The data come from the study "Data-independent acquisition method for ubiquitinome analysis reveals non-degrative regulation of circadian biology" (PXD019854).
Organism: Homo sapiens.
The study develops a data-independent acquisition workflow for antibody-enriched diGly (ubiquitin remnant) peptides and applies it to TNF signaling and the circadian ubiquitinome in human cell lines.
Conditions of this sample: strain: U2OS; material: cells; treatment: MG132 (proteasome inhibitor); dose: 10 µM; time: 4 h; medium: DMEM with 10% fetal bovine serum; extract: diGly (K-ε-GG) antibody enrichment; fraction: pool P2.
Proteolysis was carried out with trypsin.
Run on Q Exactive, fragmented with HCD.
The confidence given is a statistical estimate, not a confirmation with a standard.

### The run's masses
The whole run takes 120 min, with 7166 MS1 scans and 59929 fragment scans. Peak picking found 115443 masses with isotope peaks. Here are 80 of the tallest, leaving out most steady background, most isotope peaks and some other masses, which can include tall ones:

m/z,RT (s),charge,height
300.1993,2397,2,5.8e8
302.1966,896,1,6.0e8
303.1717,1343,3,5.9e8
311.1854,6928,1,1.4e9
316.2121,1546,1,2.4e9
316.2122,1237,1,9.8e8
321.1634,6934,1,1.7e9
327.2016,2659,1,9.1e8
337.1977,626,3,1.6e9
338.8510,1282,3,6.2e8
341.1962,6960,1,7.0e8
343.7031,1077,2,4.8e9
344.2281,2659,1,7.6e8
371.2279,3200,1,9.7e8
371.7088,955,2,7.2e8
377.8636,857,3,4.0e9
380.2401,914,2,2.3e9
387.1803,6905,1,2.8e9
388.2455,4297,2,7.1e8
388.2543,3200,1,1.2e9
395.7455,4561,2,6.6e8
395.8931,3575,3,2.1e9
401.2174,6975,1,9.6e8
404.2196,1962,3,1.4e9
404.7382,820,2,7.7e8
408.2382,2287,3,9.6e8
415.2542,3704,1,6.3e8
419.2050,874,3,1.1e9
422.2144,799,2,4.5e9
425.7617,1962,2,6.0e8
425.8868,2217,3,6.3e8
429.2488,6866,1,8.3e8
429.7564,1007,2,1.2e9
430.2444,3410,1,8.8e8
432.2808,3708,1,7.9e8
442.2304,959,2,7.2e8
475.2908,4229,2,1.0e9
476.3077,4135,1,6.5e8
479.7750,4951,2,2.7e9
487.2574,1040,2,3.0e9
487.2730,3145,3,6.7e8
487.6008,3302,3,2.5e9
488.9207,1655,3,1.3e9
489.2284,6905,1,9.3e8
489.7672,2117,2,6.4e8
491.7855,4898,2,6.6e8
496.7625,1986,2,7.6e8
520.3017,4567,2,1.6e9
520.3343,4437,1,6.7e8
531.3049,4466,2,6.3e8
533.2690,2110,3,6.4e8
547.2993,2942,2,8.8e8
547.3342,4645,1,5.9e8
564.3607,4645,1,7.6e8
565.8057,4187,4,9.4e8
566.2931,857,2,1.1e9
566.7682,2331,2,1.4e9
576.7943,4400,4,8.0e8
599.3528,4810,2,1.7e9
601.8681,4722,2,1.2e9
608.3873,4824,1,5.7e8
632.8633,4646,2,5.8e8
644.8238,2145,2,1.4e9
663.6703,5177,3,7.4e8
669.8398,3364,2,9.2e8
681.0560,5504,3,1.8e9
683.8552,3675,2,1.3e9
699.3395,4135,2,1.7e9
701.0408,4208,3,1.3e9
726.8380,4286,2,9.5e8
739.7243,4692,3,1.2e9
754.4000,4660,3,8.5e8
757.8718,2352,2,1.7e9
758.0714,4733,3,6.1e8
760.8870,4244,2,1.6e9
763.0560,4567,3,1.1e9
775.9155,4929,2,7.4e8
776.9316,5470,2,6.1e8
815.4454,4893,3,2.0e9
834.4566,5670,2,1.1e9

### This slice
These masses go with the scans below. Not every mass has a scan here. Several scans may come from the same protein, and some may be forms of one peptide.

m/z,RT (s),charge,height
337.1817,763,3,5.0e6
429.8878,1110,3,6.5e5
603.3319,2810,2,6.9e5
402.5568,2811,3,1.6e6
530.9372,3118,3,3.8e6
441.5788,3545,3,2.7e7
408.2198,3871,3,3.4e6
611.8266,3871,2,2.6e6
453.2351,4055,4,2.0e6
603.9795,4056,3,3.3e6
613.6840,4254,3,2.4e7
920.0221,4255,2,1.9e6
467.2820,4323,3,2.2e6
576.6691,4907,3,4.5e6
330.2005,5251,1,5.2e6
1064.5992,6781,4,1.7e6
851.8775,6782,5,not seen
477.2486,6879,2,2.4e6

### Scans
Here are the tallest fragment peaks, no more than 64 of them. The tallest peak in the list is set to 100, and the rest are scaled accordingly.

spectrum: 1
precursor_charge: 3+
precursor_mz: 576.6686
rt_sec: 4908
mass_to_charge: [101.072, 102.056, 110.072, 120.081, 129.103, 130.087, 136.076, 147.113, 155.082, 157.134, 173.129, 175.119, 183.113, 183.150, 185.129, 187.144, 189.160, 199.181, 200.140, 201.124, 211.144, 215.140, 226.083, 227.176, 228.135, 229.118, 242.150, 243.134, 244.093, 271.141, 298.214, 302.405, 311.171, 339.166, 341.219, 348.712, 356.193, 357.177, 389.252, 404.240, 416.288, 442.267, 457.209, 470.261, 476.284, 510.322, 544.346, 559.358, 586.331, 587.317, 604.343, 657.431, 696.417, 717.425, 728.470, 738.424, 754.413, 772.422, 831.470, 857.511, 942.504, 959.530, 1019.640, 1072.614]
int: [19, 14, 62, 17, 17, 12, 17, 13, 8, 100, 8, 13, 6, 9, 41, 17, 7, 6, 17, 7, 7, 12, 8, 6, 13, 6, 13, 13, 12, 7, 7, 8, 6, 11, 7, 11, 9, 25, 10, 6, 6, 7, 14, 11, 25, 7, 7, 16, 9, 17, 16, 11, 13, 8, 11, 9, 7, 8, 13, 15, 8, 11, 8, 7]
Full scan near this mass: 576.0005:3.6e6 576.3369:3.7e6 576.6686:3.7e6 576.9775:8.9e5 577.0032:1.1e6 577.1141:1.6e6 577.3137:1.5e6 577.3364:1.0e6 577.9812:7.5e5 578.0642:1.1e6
Assignments: 101.072 = immonium Q, 102.056 = immonium E, 129.103 = y1-H2O, 130.087 = y1-NH3, 147.113 = y1, 157.134 = a2, 185.129 = b2, 298.214 = b3, 339.166 = LEN-H2O internal, 341.219 = NLL internal, 356.193 = LQN internal, 357.177 = LEN internal, 389.252 = y2, 470.261 = LLEN internal, 476.284 = y3, 586.331 = y4-H2O, 587.317 = y4-NH3, 604.343 = y4, 717.425 = y5, 831.470 = y6, 942.504 = y7-NH3, 959.530 = y7, 1072.614 = y8
Rank 1: ALLENLLQNIQSK(gg)K picked at isotope +2, probability 98%

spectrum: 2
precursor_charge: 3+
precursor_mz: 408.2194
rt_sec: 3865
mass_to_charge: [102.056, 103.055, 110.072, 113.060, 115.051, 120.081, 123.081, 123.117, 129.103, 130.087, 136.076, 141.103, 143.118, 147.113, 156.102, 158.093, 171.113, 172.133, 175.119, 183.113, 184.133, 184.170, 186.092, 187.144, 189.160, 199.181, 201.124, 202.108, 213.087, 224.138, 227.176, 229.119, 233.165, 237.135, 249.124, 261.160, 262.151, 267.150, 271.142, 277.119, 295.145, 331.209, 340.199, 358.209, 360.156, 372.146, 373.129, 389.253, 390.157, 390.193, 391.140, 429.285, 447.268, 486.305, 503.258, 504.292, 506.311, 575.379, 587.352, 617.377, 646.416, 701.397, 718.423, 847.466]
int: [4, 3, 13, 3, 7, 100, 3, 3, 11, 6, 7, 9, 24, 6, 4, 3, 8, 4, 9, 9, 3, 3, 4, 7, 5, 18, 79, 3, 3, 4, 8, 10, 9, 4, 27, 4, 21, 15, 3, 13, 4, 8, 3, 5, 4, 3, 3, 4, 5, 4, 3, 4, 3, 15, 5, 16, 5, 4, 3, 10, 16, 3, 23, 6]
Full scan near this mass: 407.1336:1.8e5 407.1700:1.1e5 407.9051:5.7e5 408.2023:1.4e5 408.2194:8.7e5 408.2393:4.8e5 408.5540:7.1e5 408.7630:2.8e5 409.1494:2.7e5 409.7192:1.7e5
Assignments: 102.056 = immonium E, 120.081 = immonium F, 158.093 = y1-NH3, 175.119 = y1, 201.124 = a2, 229.119 = b2, 233.165 = LF-CO internal, 249.124 = FE-CO internal, 261.160 = LF internal, 262.151 = y2, 277.119 = FE internal, 504.292 = y3, 617.377 = y4, 701.397 = y5-NH3, 718.423 = y5, 847.466 = y6
Rank 1: DLFETLK(gg)SR, probability 99%

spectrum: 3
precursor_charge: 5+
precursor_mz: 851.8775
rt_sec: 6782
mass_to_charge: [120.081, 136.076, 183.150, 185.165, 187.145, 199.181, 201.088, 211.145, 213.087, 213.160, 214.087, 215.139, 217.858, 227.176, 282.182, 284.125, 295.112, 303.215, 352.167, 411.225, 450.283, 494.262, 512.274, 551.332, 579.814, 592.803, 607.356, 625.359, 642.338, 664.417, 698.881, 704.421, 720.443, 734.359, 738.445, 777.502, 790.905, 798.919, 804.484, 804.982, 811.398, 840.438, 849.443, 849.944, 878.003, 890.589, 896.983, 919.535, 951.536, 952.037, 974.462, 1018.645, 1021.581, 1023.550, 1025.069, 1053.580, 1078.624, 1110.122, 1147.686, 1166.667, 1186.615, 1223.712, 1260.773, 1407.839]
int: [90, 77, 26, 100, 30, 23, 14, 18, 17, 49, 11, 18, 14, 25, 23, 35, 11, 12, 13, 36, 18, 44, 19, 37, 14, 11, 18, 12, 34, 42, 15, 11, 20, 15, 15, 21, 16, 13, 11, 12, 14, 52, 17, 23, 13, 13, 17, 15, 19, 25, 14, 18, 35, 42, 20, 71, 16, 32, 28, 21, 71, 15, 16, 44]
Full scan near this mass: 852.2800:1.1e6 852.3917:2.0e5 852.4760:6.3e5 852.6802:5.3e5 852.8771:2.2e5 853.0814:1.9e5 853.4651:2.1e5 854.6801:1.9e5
Assignments: 120.081 = immonium F, 136.076 = immonium Y, 183.150 = PL-CO internal, 185.165 = a2, 187.145 = TI-CO internal, 199.181 = IL-CO internal, 201.088 = AE internal, 211.145 = PL internal, 213.160 = b2, 215.139 = TI internal, 227.176 = IL internal, 282.182 = b3-H2O, 295.112 = FM(ox) internal, 303.215 = y2, 352.167 = GFF internal, 411.225 = PLAE internal, 450.283 = y3, 512.274 = b10++, 551.332 = y4, 607.356 = b6, 625.359 = PLAETI internal, 642.338 = b12++, 664.417 = y5, 698.881 = b13++, 704.421 = y11++, 720.443 = b7, 777.502 = y6, 798.919 = b15++, 804.484 = y13++, 804.982 = y13++ 13C, 840.438 = b16-H2O++, 849.443 = b16++, 849.944 = b16++ 13C, 878.003 = y14++, 890.589 = y7, 896.983 = b17-H2O++, 919.535 = y15-CH4SO++, 951.536 = y15++, 952.037 = y15++ 13C, 1018.645 = y8, 1021.581 = y17-CH4SO++, 1023.550 = b10, 1025.069 = y16++, 1053.580 = y17++, 1110.122 = y18++, 1147.686 = y9, 1166.667 = y19++, 1186.615 = b11, 1260.773 = y10, 1407.839 = y11
Rank 1: VLSLGHISTDYPLAETILLLGFFM(ox)TVFLEQLILTFRK, probability 99%

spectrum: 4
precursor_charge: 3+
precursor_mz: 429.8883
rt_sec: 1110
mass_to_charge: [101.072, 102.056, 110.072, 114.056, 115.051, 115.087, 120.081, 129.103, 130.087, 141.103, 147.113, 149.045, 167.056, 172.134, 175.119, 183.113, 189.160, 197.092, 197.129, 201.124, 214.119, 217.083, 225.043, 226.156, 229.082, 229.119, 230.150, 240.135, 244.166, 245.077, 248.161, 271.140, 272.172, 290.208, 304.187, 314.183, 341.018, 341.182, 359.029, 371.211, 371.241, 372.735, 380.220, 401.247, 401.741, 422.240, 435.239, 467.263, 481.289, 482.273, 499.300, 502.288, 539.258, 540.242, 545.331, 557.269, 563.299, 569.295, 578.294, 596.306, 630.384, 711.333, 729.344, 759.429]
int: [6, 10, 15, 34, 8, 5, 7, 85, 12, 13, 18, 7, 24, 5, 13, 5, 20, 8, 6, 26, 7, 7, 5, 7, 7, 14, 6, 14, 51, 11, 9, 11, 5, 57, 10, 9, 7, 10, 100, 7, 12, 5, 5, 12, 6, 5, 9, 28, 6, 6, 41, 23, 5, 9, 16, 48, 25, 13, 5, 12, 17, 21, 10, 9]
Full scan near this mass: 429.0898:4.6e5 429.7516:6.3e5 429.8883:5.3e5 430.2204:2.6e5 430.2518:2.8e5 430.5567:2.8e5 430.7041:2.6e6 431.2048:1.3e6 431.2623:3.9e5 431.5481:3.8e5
Assignments: 101.072 = immonium Q, 102.056 = immonium E, 175.119 = y1, 314.183 = b2, 371.241 = y3-CH4SO, 435.239 = y3, 499.300 = y4-CH4SO, 539.258 = b4-H2O, 540.242 = b4-NH3, 557.269 = b4, 563.299 = y4
Rank 1: K(gg)AENPAQLM(ox)R, probability 90%

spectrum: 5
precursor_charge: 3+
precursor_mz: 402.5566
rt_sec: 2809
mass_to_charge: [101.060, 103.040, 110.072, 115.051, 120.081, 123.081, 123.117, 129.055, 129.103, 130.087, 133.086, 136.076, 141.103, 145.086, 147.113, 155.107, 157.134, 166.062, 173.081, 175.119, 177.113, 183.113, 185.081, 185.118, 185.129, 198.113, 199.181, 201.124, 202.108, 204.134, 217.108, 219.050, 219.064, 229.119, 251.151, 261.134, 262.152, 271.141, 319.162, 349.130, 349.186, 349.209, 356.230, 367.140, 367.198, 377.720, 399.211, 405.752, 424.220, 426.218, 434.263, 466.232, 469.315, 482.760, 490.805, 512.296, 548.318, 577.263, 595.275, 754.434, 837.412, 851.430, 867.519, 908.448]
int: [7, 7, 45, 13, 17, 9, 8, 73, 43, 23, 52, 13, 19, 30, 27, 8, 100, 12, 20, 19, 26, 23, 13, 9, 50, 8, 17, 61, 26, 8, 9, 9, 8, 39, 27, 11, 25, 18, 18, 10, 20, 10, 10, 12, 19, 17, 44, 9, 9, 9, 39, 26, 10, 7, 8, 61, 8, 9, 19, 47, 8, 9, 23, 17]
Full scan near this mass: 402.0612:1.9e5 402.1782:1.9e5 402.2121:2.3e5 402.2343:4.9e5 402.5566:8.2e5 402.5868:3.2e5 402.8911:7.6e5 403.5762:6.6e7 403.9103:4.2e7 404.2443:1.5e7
Assignments: 120.081 = immonium F, 129.103 = y1-H2O, 130.087 = y1-NH3, 147.113 = y1, 157.134 = a2, 185.129 = b2, 319.162 = y3, 466.232 = y4, 577.263 = y5-H2O, 595.275 = y5, 837.412 = y6, 908.448 = y7
Rank 1: LAIAK(gg)EFGDK, probability 99%

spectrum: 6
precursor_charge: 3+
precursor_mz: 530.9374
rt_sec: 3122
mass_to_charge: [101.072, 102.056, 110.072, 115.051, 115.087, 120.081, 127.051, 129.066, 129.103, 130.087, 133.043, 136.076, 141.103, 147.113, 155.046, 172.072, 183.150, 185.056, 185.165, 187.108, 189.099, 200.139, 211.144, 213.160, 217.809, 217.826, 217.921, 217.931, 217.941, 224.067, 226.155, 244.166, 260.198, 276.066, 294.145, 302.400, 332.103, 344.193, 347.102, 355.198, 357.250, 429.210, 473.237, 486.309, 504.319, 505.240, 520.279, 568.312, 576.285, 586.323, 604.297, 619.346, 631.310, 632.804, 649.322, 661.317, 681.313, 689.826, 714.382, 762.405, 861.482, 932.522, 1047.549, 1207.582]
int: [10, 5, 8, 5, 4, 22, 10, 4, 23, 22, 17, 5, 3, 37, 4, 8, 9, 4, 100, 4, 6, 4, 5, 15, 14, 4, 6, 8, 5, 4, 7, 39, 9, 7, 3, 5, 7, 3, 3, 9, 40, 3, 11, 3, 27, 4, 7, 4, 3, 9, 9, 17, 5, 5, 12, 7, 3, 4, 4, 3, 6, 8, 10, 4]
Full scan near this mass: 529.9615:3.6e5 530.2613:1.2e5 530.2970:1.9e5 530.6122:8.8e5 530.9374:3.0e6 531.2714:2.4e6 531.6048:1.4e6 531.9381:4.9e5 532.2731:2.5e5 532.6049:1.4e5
Assignments: 120.081 = immonium F, 129.103 = y1-H2O, 130.087 = y1-NH3, 133.043 = immonium C(cam), 147.113 = y1, 172.072 = GN internal, 183.150 = PI-CO internal, 185.165 = a2, 211.144 = PI internal, 213.160 = b2, 260.198 = y2, 276.066 = C(cam)D internal, 332.103 = GNC(cam) internal, 347.102 = C(cam)DA internal, 357.250 = y3, 429.210 = DAK(gg) internal, 473.237 = DFPI internal, 486.309 = y4-H2O, 504.319 = y4, 505.240 = K(gg)DF internal, 604.297 = y9++, 619.346 = y5, 661.317 = y10++, 681.313 = y11-NH3++, 689.826 = y11++, 861.482 = y6, 932.522 = y7, 1047.549 = y8, 1207.582 = y9
Rank 1: VIGNC(cam)DAK(gg)DFPIK, probability 99%

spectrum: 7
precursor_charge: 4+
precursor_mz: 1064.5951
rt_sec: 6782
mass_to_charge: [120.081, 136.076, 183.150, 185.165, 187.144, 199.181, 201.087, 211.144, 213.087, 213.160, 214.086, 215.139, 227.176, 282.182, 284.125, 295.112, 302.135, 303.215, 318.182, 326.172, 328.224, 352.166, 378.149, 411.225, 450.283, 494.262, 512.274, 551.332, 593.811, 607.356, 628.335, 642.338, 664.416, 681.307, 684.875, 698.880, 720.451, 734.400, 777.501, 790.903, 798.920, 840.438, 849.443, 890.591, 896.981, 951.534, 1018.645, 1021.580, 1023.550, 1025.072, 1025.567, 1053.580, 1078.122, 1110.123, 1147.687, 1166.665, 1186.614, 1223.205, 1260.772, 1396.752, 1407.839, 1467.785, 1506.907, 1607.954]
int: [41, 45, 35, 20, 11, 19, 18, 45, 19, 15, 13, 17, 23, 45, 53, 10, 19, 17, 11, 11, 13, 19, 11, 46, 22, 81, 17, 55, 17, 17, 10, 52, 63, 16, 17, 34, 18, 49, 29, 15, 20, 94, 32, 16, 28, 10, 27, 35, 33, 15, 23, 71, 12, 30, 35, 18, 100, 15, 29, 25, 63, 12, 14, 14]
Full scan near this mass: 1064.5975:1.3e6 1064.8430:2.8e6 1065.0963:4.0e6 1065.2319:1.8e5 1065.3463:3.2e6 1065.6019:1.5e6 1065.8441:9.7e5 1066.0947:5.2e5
Same neutral mass as scan 3, in a different charge state and at about the same time. Recurring here: that scan's y9, y10, y11, y15++, y16++, y17++, y18++ and y19++.
Assignments: 120.081 = immonium F, 136.076 = immonium Y, 183.150 = PL-CO internal, 185.165 = a2, 187.144 = TI-CO internal, 199.181 = IL-CO internal, 201.087 = AE internal, 211.144 = PL internal, 213.160 = b2, 215.139 = TI internal, 227.176 = IL internal, 282.182 = b3-H2O, 284.125 = AET-H2O internal, 295.112 = FM(ox) internal, 302.135 = AET internal, 303.215 = y2, 318.182 = LGF internal, 328.224 = TIL internal, 352.166 = GFF internal, 411.225 = PLAE internal, 450.283 = y3, 512.274 = b10++, 551.332 = y4, 593.811 = b11++, 607.356 = b6, 642.338 = b12++, 664.416 = y5, 698.880 = b13++, 734.400 = b14++, 777.501 = y6, 798.920 = b15++, 840.438 = b16-H2O++, 849.443 = b16++, 890.591 = y7, 896.981 = b17-H2O++, 951.534 = y15++, 1018.645 = y8, 1021.580 = y17-CH4SO++, 1023.550 = b10, 1025.072 = y16++, 1025.567 = y16++ 13C, 1053.580 = y17++, 1078.122 = y18-CH4SO++, 1110.123 = y18++, 1147.687 = y9, 1166.665 = y19++, 1186.614 = b11, 1223.205 = y20++, 1260.772 = y10, 1396.752 = b13, 1407.839 = y11, 1467.785 = b14, 1506.907 = y12, 1607.954 = y13
Rank 1: VLSLGHISTDYPLAETILLLGFFM(ox)TVFLEQLILTFRK, probability 99%

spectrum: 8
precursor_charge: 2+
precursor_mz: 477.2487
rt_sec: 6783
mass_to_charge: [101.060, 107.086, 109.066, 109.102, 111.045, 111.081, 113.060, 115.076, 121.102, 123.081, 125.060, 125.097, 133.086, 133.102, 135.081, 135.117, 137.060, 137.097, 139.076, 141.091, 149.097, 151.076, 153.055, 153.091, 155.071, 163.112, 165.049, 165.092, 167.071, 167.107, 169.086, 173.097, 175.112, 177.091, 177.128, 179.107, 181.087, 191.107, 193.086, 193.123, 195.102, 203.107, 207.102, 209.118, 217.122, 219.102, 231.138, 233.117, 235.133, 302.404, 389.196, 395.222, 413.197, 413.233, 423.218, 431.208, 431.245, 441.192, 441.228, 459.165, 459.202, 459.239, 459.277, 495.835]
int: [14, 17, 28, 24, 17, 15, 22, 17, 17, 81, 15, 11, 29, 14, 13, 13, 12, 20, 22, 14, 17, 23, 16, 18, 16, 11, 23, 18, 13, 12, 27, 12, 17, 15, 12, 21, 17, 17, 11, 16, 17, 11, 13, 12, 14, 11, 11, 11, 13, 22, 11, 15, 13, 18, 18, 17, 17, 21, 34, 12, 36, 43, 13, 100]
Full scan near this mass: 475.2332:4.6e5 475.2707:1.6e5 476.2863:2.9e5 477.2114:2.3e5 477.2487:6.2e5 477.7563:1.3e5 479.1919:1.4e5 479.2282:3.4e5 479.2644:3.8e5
Assignments: -
Rank 1: none found

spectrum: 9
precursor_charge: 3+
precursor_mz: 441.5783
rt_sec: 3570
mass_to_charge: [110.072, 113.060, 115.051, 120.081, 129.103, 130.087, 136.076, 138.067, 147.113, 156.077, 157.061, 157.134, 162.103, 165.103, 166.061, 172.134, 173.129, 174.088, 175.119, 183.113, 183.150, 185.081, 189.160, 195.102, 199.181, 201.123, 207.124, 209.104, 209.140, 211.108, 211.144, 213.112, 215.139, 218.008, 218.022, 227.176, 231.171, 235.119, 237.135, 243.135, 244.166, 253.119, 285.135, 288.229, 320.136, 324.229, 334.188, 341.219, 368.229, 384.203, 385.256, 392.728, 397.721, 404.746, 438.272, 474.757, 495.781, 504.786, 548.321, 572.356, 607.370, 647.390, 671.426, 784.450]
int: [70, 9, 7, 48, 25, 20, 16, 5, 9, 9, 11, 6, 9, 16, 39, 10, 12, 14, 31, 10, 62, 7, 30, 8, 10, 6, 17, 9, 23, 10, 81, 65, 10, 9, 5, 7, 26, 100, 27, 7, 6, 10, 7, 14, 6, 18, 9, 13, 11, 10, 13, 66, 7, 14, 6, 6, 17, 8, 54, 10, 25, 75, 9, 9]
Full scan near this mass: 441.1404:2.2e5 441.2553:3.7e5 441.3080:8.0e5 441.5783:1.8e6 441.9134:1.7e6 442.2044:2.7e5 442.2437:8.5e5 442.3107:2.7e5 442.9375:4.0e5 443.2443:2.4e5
Assignments: -
Rank 1: not identified

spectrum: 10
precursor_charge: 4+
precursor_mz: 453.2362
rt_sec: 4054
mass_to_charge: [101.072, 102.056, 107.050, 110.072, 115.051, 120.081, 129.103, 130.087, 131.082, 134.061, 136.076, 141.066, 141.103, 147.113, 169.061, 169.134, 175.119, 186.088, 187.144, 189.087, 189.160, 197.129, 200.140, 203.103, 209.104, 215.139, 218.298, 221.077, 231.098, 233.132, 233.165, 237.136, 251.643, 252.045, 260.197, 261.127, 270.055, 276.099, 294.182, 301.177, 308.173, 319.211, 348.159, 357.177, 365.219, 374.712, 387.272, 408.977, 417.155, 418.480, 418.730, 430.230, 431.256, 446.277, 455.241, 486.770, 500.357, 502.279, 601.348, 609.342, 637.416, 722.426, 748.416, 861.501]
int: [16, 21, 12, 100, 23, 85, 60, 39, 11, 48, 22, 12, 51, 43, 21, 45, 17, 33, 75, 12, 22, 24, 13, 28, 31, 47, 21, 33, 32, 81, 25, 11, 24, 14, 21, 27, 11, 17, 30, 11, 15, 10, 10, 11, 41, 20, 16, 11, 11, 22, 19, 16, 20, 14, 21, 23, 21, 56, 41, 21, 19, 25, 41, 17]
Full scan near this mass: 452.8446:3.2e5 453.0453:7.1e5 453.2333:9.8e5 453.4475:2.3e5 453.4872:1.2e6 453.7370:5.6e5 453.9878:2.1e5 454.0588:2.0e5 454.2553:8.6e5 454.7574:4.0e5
Assignments: 102.056 = immonium E, 110.072 = immonium H, 120.081 = immonium F, 129.103 = y1-H2O, 130.087 = y1-NH3, 147.113 = y1, 197.129 = b2-CH4SO, 233.132 = a2, 251.643 = y4++, 261.127 = b2, 294.182 = y2, 301.177 = y5++, 308.173 = VHA internal, 348.159 = b3, 365.219 = y3, 374.712 = y6++, 431.256 = y7++, 455.241 = FVHA internal, 486.770 = y8-H2O++, 502.279 = y4, 601.348 = y5, 748.416 = y6, 861.501 = y7
Rank 1: M(ox)LSEK(gg)TELFVHAFK, probability 99%

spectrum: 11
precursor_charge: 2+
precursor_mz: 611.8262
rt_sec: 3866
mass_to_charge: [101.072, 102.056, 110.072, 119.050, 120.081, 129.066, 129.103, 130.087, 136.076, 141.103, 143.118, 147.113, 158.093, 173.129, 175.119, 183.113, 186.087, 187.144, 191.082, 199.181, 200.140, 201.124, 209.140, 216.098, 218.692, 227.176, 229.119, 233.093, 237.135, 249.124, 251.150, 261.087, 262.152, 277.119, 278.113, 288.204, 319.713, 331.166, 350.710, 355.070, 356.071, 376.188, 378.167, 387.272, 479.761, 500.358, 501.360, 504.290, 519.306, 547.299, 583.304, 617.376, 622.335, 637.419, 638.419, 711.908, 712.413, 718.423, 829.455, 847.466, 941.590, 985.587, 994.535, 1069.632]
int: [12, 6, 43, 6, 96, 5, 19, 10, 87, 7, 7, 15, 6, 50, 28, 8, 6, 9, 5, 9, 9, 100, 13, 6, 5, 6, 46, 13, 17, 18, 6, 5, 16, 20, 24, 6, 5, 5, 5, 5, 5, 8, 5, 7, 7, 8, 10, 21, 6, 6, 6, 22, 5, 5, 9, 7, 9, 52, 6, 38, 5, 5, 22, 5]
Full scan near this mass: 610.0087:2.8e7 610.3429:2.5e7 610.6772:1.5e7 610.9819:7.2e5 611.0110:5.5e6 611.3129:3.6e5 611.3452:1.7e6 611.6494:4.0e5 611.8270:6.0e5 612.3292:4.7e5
Same neutral mass as scan 2, at another charge and at about the same time. The peaks in common include scan 2's b2, y1, y2, y3, y4, y5 and y6.
Assignments: 102.056 = immonium E, 120.081 = immonium F, 158.093 = y1-NH3, 175.119 = y1, 201.124 = a2, 229.119 = b2, 249.124 = FE-CO internal, 262.152 = y2, 277.119 = FE internal, 350.710 = y5-H2O++, 376.188 = b3, 378.167 = FET internal, 504.290 = y3, 617.376 = y4, 718.423 = y5, 829.455 = y6-H2O, 847.466 = y6, 994.535 = y7
Rank 1: DLFETLK(gg)SR, probability 99%

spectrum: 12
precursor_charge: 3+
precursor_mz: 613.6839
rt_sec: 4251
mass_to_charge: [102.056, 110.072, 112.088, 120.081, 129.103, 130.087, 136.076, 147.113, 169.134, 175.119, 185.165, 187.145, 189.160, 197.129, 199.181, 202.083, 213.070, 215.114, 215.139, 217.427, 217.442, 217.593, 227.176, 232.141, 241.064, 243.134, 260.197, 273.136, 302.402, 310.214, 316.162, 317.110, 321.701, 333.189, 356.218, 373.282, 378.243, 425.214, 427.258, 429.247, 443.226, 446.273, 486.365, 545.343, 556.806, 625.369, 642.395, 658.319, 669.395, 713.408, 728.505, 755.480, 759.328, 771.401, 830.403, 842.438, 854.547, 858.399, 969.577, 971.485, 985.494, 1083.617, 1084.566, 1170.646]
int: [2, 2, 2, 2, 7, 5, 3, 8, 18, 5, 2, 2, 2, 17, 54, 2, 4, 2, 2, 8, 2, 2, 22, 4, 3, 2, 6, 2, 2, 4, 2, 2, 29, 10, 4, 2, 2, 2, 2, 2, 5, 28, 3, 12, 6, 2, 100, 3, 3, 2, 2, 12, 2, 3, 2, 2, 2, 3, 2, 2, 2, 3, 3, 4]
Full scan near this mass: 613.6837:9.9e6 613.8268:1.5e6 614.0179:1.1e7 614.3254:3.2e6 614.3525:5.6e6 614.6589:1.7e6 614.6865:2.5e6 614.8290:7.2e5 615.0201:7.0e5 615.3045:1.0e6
Assignments: 102.056 = immonium E, 112.088 = immonium R-NH3, 169.134 = PV-CO internal, 175.119 = y1, 187.145 = IT-CO internal, 197.129 = PV internal, 199.181 = a2, 202.083 = SN internal, 215.114 = y2-NH3, 215.139 = IT internal, 227.176 = b2, 232.141 = y2, 243.134 = IE internal, 310.214 = VLP internal, 316.162 = y3-NH3, 317.110 = SND internal, 321.701 = y6++, 333.189 = y3, 356.218 = b3, 378.243 = y7++, 425.214 = EAK(gg)-H2O internal, 427.258 = b4, 429.247 = y4-NH3, 443.226 = EAK(gg) internal, 446.273 = y4, 545.343 = y5, 625.369 = y6-NH3, 642.395 = y6, 669.395 = b5, 755.480 = y7, 854.547 = y8, 969.577 = y9, 985.494 = b8, 1083.617 = y10, 1084.566 = b9, 1170.646 = y11
Rank 1: IIEAK(gg)SNDVLPVITGR, probability 99%

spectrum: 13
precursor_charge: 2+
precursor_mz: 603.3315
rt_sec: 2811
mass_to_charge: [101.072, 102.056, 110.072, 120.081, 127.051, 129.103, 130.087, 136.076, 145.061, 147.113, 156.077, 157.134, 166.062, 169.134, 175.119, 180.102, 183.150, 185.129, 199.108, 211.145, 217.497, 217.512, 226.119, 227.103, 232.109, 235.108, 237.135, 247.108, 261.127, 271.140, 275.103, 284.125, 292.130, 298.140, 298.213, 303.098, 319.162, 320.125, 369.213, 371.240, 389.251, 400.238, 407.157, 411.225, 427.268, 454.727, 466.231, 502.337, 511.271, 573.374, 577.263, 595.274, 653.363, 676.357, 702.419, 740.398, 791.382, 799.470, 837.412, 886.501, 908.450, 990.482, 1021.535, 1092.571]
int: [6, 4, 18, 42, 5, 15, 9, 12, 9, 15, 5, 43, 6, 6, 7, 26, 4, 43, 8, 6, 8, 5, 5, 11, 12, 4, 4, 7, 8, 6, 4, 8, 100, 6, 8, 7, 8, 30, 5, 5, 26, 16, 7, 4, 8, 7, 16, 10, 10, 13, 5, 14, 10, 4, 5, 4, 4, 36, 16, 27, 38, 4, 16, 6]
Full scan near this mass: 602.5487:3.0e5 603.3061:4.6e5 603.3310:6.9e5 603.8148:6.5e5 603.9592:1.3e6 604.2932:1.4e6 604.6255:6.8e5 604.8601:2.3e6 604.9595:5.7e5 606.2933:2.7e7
The same neutral mass as scan 5, in a different charge state and at about the same time. Shared peaks include that scan's b2, y1, y3, y4, y5, y6 and y7.
Assignments: 102.056 = immonium E, 120.081 = immonium F, 129.103 = y1-H2O, 130.087 = y1-NH3, 147.113 = y1, 157.134 = a2, 185.129 = b2, 298.140 = y5++, 298.213 = b3, 319.162 = y3, 320.125 = FGD internal, 427.268 = IAK(gg) internal, 454.727 = y7++, 466.231 = y4, 511.271 = y8++, 577.263 = y5-H2O, 595.274 = y5, 837.412 = y6, 908.450 = y7, 1021.535 = y8, 1092.571 = y9
Rank 1: LAIAK(gg)EFGDK, probability 99%

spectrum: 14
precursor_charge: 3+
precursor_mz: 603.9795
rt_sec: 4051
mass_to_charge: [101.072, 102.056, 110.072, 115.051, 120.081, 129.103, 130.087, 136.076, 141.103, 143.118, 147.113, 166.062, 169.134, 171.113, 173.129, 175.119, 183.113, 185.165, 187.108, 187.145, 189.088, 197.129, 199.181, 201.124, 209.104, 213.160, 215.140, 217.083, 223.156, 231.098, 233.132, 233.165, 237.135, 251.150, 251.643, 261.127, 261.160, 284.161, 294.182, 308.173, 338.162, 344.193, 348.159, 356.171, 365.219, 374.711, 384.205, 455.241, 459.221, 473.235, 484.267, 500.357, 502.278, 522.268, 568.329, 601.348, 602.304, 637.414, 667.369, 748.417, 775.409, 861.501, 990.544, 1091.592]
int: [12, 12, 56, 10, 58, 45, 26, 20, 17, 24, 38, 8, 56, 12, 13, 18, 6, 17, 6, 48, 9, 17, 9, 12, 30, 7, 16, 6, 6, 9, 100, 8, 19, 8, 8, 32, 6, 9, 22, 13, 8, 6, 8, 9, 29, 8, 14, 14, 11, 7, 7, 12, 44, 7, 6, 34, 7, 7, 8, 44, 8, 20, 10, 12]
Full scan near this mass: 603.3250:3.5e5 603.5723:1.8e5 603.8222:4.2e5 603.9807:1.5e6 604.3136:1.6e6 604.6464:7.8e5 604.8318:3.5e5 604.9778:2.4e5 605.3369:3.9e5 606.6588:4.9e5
Same neutral mass as scan 10, in a different charge state and at about the same time. The peaks in common include scan 10's y2, y3, y4, y4++, y5, y6, y6++ and y7.
Assignments: 102.056 = immonium E, 110.072 = immonium H, 120.081 = immonium F, 129.103 = y1-H2O, 130.087 = y1-NH3, 147.113 = y1, 173.129 = LS-CO internal, 183.113 = y3++, 189.088 = SE-CO internal, 197.129 = b2-CH4SO, 201.124 = LS internal, 209.104 = HA internal, 217.083 = SE internal, 231.098 = TE internal, 233.132 = a2, 233.165 = LF-CO internal, 237.135 = VH internal, 251.643 = y4++, 261.127 = b2, 261.160 = LF internal, 284.161 = b3-CH4SO, 294.182 = y2, 308.173 = VHA internal, 344.193 = K(gg)T internal, 348.159 = b3, 356.171 = HAF internal, 365.219 = y3, 374.711 = y6++, 384.205 = FVH internal, 455.241 = FVHA internal, 459.221 = SEK(gg) internal, 473.235 = EK(gg)T internal, 484.267 = y4-H2O, 502.278 = y4, 601.348 = y5, 667.369 = y10++, 748.417 = y6, 775.409 = y12++, 861.501 = y7, 990.544 = y8, 1091.592 = y9
Rank 1: M(ox)LSEK(gg)TELFVHAFK, probability 99%

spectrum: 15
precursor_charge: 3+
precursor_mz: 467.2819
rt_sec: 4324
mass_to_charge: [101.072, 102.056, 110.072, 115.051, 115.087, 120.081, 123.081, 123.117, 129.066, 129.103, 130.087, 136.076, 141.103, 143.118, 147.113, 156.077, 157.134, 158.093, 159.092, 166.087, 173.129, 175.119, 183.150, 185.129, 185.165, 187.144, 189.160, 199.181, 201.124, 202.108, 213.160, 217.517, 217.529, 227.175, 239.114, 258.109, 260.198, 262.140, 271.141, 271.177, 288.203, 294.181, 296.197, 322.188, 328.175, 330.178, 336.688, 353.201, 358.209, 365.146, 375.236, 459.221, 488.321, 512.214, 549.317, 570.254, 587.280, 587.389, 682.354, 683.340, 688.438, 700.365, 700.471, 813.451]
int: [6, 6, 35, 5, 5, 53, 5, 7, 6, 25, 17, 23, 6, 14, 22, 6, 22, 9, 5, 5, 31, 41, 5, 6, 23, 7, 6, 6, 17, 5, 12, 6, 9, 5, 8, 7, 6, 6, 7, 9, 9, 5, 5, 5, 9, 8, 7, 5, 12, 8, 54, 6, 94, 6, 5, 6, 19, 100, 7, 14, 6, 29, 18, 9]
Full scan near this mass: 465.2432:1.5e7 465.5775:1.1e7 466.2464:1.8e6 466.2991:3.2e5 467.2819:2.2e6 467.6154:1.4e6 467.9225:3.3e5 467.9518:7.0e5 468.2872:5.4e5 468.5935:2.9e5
Assignments: 101.072 = immonium Q, 102.056 = immonium E, 158.093 = y1-NH3, 173.129 = LS-CO internal, 175.119 = y1, 185.165 = LV-CO internal, 199.181 = LL-CO internal, 201.124 = LS internal, 213.160 = LV internal, 227.175 = LL internal, 258.109 = EQ internal, 271.177 = y2-NH3, 288.203 = y2, 330.178 = b2, 358.209 = y3-NH3, 375.236 = y3, 459.221 = b3, 488.321 = y4, 570.254 = b4-NH3, 587.280 = b4, 587.389 = y5, 682.354 = b5-H2O, 683.340 = b5-NH3, 700.365 = b5, 700.471 = y6, 813.451 = b6
Rank 1: SK(gg)EQLLVLSLR, probability 99%

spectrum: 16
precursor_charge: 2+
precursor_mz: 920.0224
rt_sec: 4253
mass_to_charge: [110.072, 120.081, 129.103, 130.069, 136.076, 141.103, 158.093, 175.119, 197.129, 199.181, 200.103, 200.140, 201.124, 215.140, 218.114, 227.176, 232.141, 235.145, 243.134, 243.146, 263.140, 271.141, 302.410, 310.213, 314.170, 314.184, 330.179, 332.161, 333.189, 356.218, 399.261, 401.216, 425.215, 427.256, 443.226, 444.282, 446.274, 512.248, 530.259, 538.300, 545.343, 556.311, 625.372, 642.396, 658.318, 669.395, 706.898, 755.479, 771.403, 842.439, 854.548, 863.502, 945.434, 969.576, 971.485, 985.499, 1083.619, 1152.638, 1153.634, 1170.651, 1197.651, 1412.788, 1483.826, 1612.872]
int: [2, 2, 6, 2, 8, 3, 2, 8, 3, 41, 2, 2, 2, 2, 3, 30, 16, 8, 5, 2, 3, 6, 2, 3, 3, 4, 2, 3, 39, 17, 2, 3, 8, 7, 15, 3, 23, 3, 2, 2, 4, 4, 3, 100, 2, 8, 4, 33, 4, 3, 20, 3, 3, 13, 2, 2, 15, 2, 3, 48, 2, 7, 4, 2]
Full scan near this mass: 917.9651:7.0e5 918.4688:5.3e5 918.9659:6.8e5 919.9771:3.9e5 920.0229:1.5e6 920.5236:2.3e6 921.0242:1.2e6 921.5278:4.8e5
Same neutral mass as scan 12, at another charge and at about the same time. Recurring here: that scan's y4, y5, y6, y7, y8, y9, y10 and y11.
Assignments: 158.093 = y1-NH3, 175.119 = y1, 197.129 = PV internal, 199.181 = a2, 215.140 = IT internal, 227.176 = b2, 232.141 = y2, 243.134 = IE internal, 310.213 = VLP internal, 314.170 = IEA internal, 314.184 = AK(gg) internal, 330.179 = K(gg)S internal, 333.189 = y3, 356.218 = b3, 399.261 = a4, 401.216 = AK(gg)S internal, 425.215 = EAK(gg)-H2O internal, 427.256 = b4, 443.226 = EAK(gg) internal, 446.274 = y4, 530.259 = EAK(gg)S internal, 545.343 = y5, 556.311 = IEAK(gg) internal, 625.372 = y6-NH3, 642.396 = y6, 669.395 = b5, 706.898 = y12++, 755.479 = y7, 854.548 = y8, 969.576 = y9, 985.499 = b8, 1083.619 = y10, 1152.638 = y11-H2O, 1153.634 = y11-NH3, 1170.651 = y11, 1197.651 = b10, 1412.788 = y12, 1483.826 = y13, 1612.872 = y14
Rank 1: IIEAK(gg)SNDVLPVITGR, probability 99%

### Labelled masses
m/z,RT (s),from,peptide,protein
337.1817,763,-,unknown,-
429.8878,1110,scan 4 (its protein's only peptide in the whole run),K(gg)AENPAQLM(ox)R,PIGQ (rests on one peptide)
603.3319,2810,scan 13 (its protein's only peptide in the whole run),LAIAK(gg)EFGDK,GPSM1 (rests on one peptide)
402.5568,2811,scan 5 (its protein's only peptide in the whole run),LAIAK(gg)EFGDK,GPSM1 (rests on one peptide)
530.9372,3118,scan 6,VIGNC(cam)DAK(gg)DFPIK,NARS2
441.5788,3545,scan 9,unknown,-
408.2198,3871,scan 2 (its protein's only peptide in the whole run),DLFETLK(gg)SR,HELB (rests on one peptide)
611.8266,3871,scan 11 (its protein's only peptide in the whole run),DLFETLK(gg)SR,HELB (rests on one peptide)
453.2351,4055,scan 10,M(ox)LSEK(gg)TELFVHAFK,INPP4B
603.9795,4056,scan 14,M(ox)LSEK(gg)TELFVHAFK,INPP4B
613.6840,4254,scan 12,IIEAK(gg)SNDVLPVITGR,INPP4B
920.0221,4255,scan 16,IIEAK(gg)SNDVLPVITGR,INPP4B
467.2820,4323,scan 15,SK(gg)EQLLVLSLR,INPP4B
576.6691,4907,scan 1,ALLENLLQNIQSK(gg)K picked at isotope +2,INPP4B
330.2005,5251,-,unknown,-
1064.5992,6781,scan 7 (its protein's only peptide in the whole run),VLSLGHISTDYPLAETILLLGFFM(ox)TVFLEQLILTFRK,SLC39A3 (rests on one peptide)
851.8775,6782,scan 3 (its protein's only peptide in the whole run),VLSLGHISTDYPLAETILLLGFFM(ox)TVFLEQLILTFRK,SLC39A3 (rests on one peptide)
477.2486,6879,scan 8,unknown,-

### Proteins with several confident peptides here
- Scans 1, 10, 12, 14, 15 and 16: 4 peptides of Inositol polyphosphate 4-phosphatase type II (INPP4B, O15327). These scans cover residues 158-168, 449-462, 696-711 and 804-817 of its 924 residues.